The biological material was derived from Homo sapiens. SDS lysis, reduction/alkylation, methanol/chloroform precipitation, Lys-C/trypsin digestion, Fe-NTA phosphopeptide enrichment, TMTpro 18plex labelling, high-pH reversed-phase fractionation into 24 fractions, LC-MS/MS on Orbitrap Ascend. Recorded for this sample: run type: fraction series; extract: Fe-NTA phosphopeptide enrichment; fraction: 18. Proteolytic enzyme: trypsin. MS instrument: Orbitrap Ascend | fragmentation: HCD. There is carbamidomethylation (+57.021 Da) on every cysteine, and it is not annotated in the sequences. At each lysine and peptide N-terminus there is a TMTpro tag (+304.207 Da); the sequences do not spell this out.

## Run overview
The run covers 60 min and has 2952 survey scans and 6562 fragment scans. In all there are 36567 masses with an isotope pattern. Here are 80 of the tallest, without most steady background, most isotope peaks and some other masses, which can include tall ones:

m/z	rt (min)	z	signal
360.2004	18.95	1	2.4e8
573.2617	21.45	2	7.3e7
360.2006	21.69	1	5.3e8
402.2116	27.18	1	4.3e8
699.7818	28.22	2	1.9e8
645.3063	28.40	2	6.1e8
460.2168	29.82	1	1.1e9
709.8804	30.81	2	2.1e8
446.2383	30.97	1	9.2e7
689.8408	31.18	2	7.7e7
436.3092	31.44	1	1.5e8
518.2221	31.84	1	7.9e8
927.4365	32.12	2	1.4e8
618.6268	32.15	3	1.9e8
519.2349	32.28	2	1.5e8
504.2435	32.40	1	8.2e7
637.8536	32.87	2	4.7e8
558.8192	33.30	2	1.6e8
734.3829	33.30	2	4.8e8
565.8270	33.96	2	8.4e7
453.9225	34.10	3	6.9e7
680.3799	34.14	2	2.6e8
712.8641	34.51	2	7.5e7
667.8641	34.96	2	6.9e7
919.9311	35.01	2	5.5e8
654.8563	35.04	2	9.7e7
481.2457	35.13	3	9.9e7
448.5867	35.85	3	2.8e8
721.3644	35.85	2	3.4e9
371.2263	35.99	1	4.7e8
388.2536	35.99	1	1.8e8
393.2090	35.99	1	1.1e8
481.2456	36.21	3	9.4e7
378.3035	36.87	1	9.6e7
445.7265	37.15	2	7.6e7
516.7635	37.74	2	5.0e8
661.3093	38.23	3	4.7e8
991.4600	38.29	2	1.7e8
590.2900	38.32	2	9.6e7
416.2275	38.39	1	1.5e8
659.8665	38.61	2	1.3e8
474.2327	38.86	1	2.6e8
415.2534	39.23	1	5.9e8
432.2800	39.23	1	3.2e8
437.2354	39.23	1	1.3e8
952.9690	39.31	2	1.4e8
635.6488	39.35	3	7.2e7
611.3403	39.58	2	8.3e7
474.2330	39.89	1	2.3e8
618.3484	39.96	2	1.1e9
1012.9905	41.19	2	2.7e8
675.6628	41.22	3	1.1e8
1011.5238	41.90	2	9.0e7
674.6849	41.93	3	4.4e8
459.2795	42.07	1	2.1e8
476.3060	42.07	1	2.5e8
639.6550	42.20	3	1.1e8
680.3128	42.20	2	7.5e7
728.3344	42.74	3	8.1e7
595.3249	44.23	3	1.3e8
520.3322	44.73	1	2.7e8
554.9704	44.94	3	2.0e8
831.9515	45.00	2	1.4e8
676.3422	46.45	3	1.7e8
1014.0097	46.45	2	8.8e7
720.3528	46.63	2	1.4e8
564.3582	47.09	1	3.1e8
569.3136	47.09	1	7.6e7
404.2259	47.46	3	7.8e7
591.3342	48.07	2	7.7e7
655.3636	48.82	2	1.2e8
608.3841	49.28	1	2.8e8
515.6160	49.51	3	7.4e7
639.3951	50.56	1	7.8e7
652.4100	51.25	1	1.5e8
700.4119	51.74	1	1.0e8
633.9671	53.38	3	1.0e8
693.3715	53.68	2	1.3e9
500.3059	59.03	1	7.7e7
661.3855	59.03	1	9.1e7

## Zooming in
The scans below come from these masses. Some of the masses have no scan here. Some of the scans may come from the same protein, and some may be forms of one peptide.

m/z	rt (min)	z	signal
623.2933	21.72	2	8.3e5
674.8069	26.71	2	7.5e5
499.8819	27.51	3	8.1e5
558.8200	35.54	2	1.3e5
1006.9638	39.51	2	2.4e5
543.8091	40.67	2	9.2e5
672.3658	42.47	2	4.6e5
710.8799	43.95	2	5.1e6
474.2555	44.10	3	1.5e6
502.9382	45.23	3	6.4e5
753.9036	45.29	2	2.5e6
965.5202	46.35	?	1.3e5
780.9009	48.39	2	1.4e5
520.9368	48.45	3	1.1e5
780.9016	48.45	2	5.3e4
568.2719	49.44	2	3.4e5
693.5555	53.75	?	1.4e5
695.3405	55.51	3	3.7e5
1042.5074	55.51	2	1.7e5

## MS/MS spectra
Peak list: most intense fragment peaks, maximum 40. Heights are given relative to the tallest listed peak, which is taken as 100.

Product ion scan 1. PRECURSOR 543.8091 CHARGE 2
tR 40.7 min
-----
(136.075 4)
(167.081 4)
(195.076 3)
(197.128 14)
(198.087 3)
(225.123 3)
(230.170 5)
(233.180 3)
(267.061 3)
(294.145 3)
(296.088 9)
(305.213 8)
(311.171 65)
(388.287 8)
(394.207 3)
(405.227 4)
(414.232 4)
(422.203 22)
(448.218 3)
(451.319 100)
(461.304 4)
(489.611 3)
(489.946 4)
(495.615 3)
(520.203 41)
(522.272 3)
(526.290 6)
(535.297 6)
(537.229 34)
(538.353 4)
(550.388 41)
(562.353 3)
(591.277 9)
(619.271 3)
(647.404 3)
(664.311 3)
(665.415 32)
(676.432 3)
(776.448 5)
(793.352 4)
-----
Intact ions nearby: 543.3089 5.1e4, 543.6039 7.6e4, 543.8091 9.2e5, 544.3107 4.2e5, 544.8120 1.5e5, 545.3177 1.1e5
Likeliest peptide: unknown

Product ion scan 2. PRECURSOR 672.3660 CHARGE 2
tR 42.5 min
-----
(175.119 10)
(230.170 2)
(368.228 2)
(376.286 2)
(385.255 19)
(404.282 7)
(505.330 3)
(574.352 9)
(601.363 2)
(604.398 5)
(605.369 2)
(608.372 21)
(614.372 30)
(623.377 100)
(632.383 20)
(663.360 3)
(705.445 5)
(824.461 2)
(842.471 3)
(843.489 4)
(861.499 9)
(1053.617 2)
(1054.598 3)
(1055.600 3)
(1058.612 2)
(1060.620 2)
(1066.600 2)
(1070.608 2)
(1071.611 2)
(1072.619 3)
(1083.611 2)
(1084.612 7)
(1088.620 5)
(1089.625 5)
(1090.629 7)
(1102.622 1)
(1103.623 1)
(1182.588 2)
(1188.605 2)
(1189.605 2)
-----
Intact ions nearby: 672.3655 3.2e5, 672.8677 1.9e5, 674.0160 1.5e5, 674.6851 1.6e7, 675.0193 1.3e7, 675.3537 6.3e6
Likeliest peptide: VTVTSS(ph)PIR
Confidence: strong
Other candidates: VTVTS(ph)SPIR, very weak
Source protein: Golgin-45 (BLZF1, Q9H2G9)
Matched peaks under the best match:
mz,ion
175.119,y1
385.255,y3
404.282,b1
505.330,b2
604.398,b3
705.445,b4
368.228,y3-NH3
842.471,y8-H3PO4
861.499,b6-H3PO4
376.286,a1
623.377,parent-H3PO4^2
663.360,parent-H2O^2

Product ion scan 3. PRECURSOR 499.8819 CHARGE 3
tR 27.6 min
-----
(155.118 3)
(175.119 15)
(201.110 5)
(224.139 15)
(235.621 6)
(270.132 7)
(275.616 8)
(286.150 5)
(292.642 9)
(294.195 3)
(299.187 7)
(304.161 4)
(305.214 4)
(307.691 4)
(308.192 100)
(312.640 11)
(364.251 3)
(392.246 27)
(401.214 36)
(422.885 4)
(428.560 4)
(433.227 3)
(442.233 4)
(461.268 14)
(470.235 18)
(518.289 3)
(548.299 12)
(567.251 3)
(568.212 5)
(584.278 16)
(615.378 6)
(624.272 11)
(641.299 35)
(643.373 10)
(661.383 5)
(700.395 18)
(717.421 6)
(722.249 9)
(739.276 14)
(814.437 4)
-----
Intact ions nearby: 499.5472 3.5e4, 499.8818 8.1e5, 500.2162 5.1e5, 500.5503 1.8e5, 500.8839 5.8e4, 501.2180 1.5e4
Likeliest peptide: SS(ph)SLGNS(ph)PER
Confidence: moderate
Other candidates: SSS(ph)LGNS(ph)PER, very weak
Source protein: Alpha-tubulin N-acetyltransferase 1 (ATAT1, Q5SQI0)
Matched peaks under the best match:
mz,ion
175.119,y1
304.161,y2
401.214,y3
201.110,y3^2
568.212,y4
739.276,y6
392.246,b1
286.150,y2-H2O
470.235,y4-H3PO4
235.621,y4-H3PO4^2
584.278,y5-H3PO4
292.642,y5-H3PO4^2
641.299,y6-H3PO4
722.249,y6-NH3
461.268,b2-H3PO4
548.299,b3-H3PO4
661.383,b4-H3PO4
364.251,a1
305.214,whole tag

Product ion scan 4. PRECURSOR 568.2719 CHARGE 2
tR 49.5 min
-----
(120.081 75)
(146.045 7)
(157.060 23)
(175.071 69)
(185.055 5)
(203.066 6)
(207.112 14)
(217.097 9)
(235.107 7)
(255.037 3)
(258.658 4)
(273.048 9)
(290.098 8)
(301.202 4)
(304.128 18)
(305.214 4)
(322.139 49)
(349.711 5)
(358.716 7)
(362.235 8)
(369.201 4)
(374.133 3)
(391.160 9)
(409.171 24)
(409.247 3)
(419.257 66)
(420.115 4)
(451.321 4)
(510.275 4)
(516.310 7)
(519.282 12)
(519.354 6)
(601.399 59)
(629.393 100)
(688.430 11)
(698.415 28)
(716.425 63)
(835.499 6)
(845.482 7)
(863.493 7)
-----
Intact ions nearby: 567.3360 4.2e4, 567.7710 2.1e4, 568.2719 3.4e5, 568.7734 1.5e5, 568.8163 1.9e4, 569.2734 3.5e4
Likeliest peptide: GGPISFS(ph)S
Confidence: strong
Other candidates: GGPISFSS(ph), very weak
Source protein: Myosin-10 (MYH10, P35580)
Matched peaks under the best match:
mz,ion
273.048,y2
420.115,y3
362.235,b1
419.257,b2
516.310,b3
629.393,b4
716.425,b5
863.493,b6
175.071,y2-H3PO4
255.037,y2-H2O
322.139,y3-H3PO4
409.171,y4-H3PO4
698.415,b5-H2O
845.482,b6-H2O
601.399,a4
688.430,a5
835.499,a6
519.282,parent-H3PO4^2
207.112,int(SF-CO)
217.097,int(SF-H2O)
235.107,int(SF)
120.081,F immonium
305.214,whole tag

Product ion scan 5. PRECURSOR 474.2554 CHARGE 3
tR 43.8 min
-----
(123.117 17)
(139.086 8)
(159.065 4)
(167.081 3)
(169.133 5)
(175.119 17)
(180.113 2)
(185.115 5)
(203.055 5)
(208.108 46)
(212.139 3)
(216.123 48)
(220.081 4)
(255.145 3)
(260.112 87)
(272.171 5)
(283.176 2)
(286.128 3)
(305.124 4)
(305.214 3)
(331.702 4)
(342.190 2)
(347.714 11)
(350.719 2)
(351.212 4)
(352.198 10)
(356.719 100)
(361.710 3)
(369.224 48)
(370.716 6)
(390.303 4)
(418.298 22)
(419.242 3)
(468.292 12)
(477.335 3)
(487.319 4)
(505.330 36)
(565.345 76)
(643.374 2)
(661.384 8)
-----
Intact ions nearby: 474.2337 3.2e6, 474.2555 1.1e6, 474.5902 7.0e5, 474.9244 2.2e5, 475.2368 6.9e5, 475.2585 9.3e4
Likeliest peptide: LSSS(ph)PPVPPR
Confidence: strong
Other candidates: LSS(ph)SPPVPPR, very weak
Source protein: GRB2-associated and regulator of MAPK protein 2 (GAREM2, Q75VX8)
Matched peaks under the best match:
mz,ion
175.119,y1
272.171,y2
369.224,y3
185.115,y3^2
468.292,y4
565.345,y5
283.176,y5^2
331.702,y6^2
418.298,b1
505.330,b2
255.145,y2-NH3
351.212,y3-H2O
352.198,y3-NH3
487.319,b2-H2O
661.384,b4-H3PO4
390.303,a1
477.335,a2
305.214,whole tag

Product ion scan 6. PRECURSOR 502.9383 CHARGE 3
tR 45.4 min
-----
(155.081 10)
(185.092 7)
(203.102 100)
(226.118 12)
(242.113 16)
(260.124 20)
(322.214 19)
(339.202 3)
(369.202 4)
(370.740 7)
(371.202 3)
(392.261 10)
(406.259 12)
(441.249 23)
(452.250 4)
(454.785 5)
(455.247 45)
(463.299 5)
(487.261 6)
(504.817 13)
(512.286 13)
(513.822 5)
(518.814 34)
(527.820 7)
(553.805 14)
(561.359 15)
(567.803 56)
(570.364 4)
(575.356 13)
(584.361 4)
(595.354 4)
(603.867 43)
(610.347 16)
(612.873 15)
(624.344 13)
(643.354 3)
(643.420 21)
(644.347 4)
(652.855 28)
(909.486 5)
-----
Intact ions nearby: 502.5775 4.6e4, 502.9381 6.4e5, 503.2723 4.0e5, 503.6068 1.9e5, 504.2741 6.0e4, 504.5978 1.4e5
Likeliest peptide: RLS(ph)PAPQLGPS
Confidence: very strong
Source protein: SUN domain-containing protein 2 (SUN2, Q9UH99)
Matched peaks:
mz,ion
203.102,y2
260.124,y3
371.202,b3^2
909.486,b5
455.247,b5^2
567.803,b7^2
624.344,b8^2
652.855,b9^2
185.092,y2-H2O
242.113,y3-H2O
643.420,b3-H3PO4
322.214,b3-H3PO4^2
370.740,b4-H3PO4^2
406.259,b5-H3PO4^2
454.785,b6-H3PO4^2
518.814,b7-H3PO4^2
575.356,b8-H3PO4^2
603.867,b9-H3PO4^2
644.347,b9-NH3^2
155.081,int(GP)
226.118,int(PQ)
339.202,int(PQL)

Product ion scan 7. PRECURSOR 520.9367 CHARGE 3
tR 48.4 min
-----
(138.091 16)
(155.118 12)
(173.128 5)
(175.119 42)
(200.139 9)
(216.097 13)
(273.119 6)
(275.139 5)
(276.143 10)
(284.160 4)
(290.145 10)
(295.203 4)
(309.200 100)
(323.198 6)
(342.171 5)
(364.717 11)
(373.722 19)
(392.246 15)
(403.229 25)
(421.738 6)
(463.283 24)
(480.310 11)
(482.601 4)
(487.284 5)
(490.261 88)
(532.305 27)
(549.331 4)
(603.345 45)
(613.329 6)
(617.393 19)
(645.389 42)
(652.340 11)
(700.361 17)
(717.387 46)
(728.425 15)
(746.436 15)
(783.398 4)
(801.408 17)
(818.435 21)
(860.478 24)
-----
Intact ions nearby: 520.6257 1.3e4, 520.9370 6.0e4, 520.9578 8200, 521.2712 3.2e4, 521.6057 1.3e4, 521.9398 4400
Likeliest peptide: SAS(ph)ITNLSLDR
Confidence: very strong
Source protein: 1-phosphatidylinositol 3-phosphate 5-kinase (PIKFYVE, Q9Y2I7)
Matched peaks:
mz,ion
175.119,y1
290.145,y2
403.229,y3
490.261,y4
603.345,y5
717.387,y6
818.435,y7
392.246,b1
463.283,b2
273.119,y2-NH3
700.361,y6-NH3
801.408,y7-NH3
532.305,b3-H3PO4
645.389,b4-H3PO4
746.436,b5-H3PO4
860.478,b6-H3PO4
216.097,int(TN)

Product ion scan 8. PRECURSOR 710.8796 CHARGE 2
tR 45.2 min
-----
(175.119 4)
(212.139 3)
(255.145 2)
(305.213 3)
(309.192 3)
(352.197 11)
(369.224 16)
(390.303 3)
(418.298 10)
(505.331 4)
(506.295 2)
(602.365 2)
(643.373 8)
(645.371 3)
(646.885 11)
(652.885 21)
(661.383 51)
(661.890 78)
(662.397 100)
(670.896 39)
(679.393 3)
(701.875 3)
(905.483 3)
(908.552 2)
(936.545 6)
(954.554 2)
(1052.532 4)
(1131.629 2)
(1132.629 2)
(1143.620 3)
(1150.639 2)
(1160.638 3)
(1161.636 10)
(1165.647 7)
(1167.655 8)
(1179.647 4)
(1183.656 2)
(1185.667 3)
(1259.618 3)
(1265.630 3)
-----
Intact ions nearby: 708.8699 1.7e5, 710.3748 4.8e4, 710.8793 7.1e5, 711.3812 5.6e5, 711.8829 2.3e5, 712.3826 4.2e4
Same neutral mass as scan 5, in a different charge state. Recurring here: that scan's b1, b2, y1 and y3.
Likeliest peptide: LSSS(ph)PPVPPR
Confidence: strong
Other candidates: LSS(ph)SPPVPPR, very weak
Source protein: GRB2-associated and regulator of MAPK protein 2 (GAREM2, Q75VX8)
Matched peaks under the best match:
mz,ion
175.119,y1
369.224,y3
662.397,y6
418.298,b1
505.331,b2
1052.532,b7
255.145,y2-NH3
352.197,y3-NH3
645.371,y6-NH3
905.483,y9-H3PO4
661.383,b4-H3PO4
954.554,b7-H3PO4
390.303,a1
661.890,parent-H3PO4^2
701.875,parent-H2O^2
305.213,whole tag

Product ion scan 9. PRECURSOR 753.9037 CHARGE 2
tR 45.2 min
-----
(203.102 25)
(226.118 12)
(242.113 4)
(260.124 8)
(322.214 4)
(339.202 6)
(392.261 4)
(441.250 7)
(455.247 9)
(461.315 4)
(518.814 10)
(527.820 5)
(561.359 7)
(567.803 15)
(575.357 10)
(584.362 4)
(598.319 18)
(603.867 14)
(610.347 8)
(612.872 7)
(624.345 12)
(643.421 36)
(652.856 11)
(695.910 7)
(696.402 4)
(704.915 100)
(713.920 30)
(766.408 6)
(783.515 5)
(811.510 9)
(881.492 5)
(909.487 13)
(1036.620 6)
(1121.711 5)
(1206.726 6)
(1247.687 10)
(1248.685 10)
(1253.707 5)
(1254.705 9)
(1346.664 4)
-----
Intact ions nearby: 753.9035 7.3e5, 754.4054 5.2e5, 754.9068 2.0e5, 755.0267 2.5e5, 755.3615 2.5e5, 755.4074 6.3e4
The same neutral mass as scan 6, at another charge and at about the same time. Recurring here: that scan's b5, b5^2, b7^2, b8^2, b9^2, y2 and y3.
Likeliest peptide: RLS(ph)PAPQLGPS
Confidence: very strong
Source protein: SUN domain-containing protein 2 (SUN2, Q9UH99)
Matched peaks:
mz,ion
203.102,y2
260.124,y3
598.319,y6
766.408,y8
461.315,b1
909.487,b5
455.247,b5^2
567.803,b7^2
1247.687,b8
624.345,b8^2
652.856,b9^2
242.113,y3-H2O
643.421,b3-H3PO4
811.510,b5-H3PO4
1036.620,b7-H3PO4
518.814,b7-H3PO4^2
575.357,b8-H3PO4^2
1206.726,b9-H3PO4
603.867,b9-H3PO4^2
881.492,a5
704.915,parent-H3PO4^2
226.118,int(PQ)
339.202,int(PQL)
1248.685,b8 M+1

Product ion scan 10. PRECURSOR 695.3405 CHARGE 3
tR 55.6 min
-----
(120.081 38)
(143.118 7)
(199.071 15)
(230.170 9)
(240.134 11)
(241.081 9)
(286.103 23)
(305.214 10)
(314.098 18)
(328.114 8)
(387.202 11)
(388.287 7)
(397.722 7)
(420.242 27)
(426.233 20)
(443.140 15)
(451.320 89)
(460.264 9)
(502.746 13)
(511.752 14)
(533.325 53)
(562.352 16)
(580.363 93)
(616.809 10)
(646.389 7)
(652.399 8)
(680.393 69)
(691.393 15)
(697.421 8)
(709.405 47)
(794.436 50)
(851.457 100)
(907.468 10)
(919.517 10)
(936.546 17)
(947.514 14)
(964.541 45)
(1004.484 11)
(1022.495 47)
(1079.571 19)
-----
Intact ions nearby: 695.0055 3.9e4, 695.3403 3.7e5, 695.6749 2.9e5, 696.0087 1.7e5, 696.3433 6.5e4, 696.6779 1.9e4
Likeliest peptide: DLFNGLDS(ph)EEEK
Confidence: very strong
Source protein: LysM and putative peptidoglycan-binding domain-containing protein 1 (LYSMD1, Q96S90)
Matched peaks:
mz,ion
451.320,y1
580.363,y2
709.405,y3
420.242,b1
533.325,b2
680.393,b3
794.436,b4
851.457,b5
964.541,b6
1079.571,b7
562.352,y2-H2O
691.393,y3-H2O
907.468,y5-H3PO4
1022.495,y6-H3PO4
511.752,y6-H3PO4^2
947.514,b6-NH3
652.399,a3
936.546,a6
120.081,F immonium
305.214,whole tag

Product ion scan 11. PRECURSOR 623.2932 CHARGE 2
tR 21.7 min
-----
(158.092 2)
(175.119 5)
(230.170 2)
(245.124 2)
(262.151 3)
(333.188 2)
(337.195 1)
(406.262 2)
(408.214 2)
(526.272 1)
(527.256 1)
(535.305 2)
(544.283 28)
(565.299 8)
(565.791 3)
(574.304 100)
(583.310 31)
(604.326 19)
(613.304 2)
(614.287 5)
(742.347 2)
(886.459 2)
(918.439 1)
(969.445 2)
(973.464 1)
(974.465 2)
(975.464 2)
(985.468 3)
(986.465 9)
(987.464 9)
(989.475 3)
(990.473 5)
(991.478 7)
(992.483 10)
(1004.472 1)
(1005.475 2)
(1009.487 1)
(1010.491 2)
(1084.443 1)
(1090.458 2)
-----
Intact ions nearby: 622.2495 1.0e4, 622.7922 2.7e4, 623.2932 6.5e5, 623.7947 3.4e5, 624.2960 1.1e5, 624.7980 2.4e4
Likeliest peptide: TES(ph)PNASR
Confidence: very strong
Source protein: Bridge-like lipid transfer protein family member 1 (BLTP1, Q2LD37)
Matched peaks:
mz,ion
175.119,y1
262.151,y2
333.188,y3
544.283,y5
406.262,b1
535.305,b2
158.092,y1-NH3
245.124,y2-NH3
526.272,y5-H2O
527.256,y5-NH3
613.304,y6-H3PO4
742.347,y7-H3PO4
604.326,b3-H3PO4
886.459,b6-H3PO4
574.304,parent-H3PO4^2
614.287,parent-H2O^2

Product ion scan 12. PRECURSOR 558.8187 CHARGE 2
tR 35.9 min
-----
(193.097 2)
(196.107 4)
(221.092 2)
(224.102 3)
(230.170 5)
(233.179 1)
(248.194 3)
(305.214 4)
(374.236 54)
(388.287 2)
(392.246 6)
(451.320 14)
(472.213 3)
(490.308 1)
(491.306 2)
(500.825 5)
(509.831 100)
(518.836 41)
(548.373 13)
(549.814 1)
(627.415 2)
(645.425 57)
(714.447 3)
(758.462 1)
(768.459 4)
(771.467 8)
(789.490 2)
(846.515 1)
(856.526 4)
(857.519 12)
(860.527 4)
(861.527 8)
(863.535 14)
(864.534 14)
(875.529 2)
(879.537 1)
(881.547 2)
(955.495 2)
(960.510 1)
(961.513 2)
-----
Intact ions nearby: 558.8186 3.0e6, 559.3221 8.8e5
Likeliest peptide: none found

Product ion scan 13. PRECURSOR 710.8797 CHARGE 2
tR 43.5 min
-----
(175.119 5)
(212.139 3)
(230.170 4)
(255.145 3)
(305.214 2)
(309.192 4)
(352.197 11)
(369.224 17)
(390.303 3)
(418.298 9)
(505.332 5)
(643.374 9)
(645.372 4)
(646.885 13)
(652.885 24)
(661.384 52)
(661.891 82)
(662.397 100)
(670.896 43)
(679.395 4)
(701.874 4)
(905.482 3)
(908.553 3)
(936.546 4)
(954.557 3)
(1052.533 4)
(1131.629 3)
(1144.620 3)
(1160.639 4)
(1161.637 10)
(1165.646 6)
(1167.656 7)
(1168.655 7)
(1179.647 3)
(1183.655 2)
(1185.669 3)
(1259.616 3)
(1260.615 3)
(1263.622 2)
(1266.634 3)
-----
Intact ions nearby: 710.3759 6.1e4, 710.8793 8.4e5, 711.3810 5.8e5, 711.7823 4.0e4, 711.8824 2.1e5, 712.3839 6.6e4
Same precursor as scan 8, but 2 min earlier. The peaks in common include scan 8's b1, b2, b7, y1, y3 and y6.
Likeliest peptide: LSSS(ph)PPVPPR
Confidence: strong
Other candidates: LSS(ph)SPPVPPR, very weak
Source protein: GRB2-associated and regulator of MAPK protein 2 (GAREM2, Q75VX8)
Matched peaks under the best match:
mz,ion
175.119,y1
369.224,y3
662.397,y6
418.298,b1
505.332,b2
1052.533,b7
255.145,y2-NH3
352.197,y3-NH3
645.372,y6-NH3
905.482,y9-H3PO4
661.384,b4-H3PO4
954.557,b7-H3PO4
390.303,a1
661.891,parent-H3PO4^2
701.874,parent-H2O^2
305.214,whole tag

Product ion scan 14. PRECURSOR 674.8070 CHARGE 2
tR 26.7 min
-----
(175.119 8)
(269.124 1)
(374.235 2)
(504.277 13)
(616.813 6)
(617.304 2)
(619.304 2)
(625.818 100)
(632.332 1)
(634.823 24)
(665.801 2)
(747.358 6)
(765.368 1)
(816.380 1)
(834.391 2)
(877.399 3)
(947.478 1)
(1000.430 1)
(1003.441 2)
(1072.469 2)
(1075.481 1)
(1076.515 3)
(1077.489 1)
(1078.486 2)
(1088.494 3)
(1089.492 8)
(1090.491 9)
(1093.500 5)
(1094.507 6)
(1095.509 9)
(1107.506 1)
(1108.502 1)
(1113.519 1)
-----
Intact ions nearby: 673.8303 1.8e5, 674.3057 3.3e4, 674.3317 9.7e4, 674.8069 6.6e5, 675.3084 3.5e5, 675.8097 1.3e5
Likeliest peptide: S(ph)GNSDSIER
Confidence: strong
Source protein: Aprataxin (APTX, Q7Z2E3)
Matched peaks:
mz,ion
175.119,y1
504.277,y4
619.304,y5
877.399,y8
632.332,b4-H3PO4
747.358,b5-H3PO4
834.391,b6-H3PO4
947.478,b7-H3PO4
1076.515,b8-H3PO4
625.818,parent-H3PO4^2
665.801,parent-H2O^2

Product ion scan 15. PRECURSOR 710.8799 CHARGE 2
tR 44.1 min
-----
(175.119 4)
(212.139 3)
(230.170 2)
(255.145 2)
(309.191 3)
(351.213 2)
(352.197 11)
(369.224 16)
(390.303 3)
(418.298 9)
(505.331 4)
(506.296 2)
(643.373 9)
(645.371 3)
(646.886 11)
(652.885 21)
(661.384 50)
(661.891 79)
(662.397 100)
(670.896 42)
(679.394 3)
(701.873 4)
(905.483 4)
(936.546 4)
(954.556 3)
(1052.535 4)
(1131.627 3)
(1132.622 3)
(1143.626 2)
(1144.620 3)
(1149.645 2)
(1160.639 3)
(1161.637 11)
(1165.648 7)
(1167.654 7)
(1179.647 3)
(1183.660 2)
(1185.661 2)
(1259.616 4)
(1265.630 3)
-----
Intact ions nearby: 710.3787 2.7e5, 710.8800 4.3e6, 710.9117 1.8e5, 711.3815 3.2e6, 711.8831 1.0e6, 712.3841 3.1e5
Same precursor as scan 13. Recurring here: scan 13's b1, b2, b7, y1, y3 and y6.
Likeliest peptide: LSSS(ph)PPVPPR
Confidence: strong
Other candidates: LSS(ph)SPPVPPR, very weak
Source protein: GRB2-associated and regulator of MAPK protein 2 (GAREM2, Q75VX8)
Matched peaks under the best match:
mz,ion
175.119,y1
369.224,y3
662.397,y6
418.298,b1
505.331,b2
1052.535,b7
255.145,y2-NH3
351.213,y3-H2O
352.197,y3-NH3
645.371,y6-NH3
905.483,y9-H3PO4
661.384,b4-H3PO4
954.556,b7-H3PO4
390.303,a1
661.891,parent-H3PO4^2
701.873,parent-H2O^2

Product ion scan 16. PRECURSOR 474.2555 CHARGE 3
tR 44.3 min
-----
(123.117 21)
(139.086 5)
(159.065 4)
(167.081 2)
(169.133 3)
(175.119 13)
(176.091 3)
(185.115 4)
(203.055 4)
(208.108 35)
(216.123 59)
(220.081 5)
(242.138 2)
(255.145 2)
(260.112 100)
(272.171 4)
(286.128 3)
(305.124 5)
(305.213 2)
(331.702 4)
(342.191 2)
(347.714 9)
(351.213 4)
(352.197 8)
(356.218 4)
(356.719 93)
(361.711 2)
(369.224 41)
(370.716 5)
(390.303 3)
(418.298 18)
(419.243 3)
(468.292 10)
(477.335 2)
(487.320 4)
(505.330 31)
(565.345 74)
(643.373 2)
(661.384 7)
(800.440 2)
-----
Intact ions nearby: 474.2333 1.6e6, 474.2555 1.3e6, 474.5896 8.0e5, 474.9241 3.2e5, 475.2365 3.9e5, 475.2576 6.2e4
Same neutral mass as scan 8, in a different charge state. The peaks in common include that scan's b1, b2, y1 and y3.
Likeliest peptide: LSSS(ph)PPVPPR
Confidence: moderate
Other candidates: LSS(ph)SPPVPPR, very weak
Source protein: GRB2-associated and regulator of MAPK protein 2 (GAREM2, Q75VX8)
Matched peaks under the best match:
mz,ion
175.119,y1
272.171,y2
369.224,y3
185.115,y3^2
468.292,y4
565.345,y5
331.702,y6^2
418.298,b1
505.330,b2
255.145,y2-NH3
351.213,y3-H2O
352.197,y3-NH3
487.320,b2-H2O
661.384,b4-H3PO4
390.303,a1
477.335,a2
305.213,whole tag

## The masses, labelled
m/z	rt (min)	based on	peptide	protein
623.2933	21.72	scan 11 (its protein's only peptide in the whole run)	TES(ph)PNASR	BLTP1 (rests on one peptide)
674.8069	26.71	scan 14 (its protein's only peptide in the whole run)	S(ph)GNSDSIER	APTX (rests on one peptide)
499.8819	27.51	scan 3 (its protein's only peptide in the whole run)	SS(ph)SLGNS(ph)PER (site uncertain)	ATAT1 (rests on one peptide)
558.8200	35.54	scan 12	no label	-
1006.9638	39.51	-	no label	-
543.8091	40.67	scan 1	no label	-
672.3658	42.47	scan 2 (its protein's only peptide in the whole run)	VTVTSS(ph)PIR (site uncertain)	BLZF1 (rests on one peptide)
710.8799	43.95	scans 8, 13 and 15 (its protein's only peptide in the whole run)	LSSS(ph)PPVPPR (site uncertain)	GAREM2 (rests on one peptide)
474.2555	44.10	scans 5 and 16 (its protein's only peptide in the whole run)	LSSS(ph)PPVPPR (site uncertain)	GAREM2 (rests on one peptide)
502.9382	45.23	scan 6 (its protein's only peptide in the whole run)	RLS(ph)PAPQLGPS	SUN2 (rests on one peptide)
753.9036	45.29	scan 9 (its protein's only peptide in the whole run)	RLS(ph)PAPQLGPS	SUN2 (rests on one peptide)
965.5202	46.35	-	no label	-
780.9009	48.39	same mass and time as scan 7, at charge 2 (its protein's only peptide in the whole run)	SAS(ph)ITNLSLDR	PIKFYVE (rests on one peptide)
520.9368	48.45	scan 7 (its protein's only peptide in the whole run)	SAS(ph)ITNLSLDR	PIKFYVE (rests on one peptide)
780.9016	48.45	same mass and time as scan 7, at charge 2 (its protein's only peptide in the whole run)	SAS(ph)ITNLSLDR	PIKFYVE (rests on one peptide)
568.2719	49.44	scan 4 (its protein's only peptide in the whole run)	GGPISFS(ph)S (site uncertain)	MYH10 (rests on one peptide)
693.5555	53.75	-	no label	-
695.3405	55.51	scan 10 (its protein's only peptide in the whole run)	DLFNGLDS(ph)EEEK	LYSMD1 (rests on one peptide)
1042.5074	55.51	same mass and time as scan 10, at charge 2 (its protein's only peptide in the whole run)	DLFNGLDS(ph)EEEK	LYSMD1 (rests on one peptide)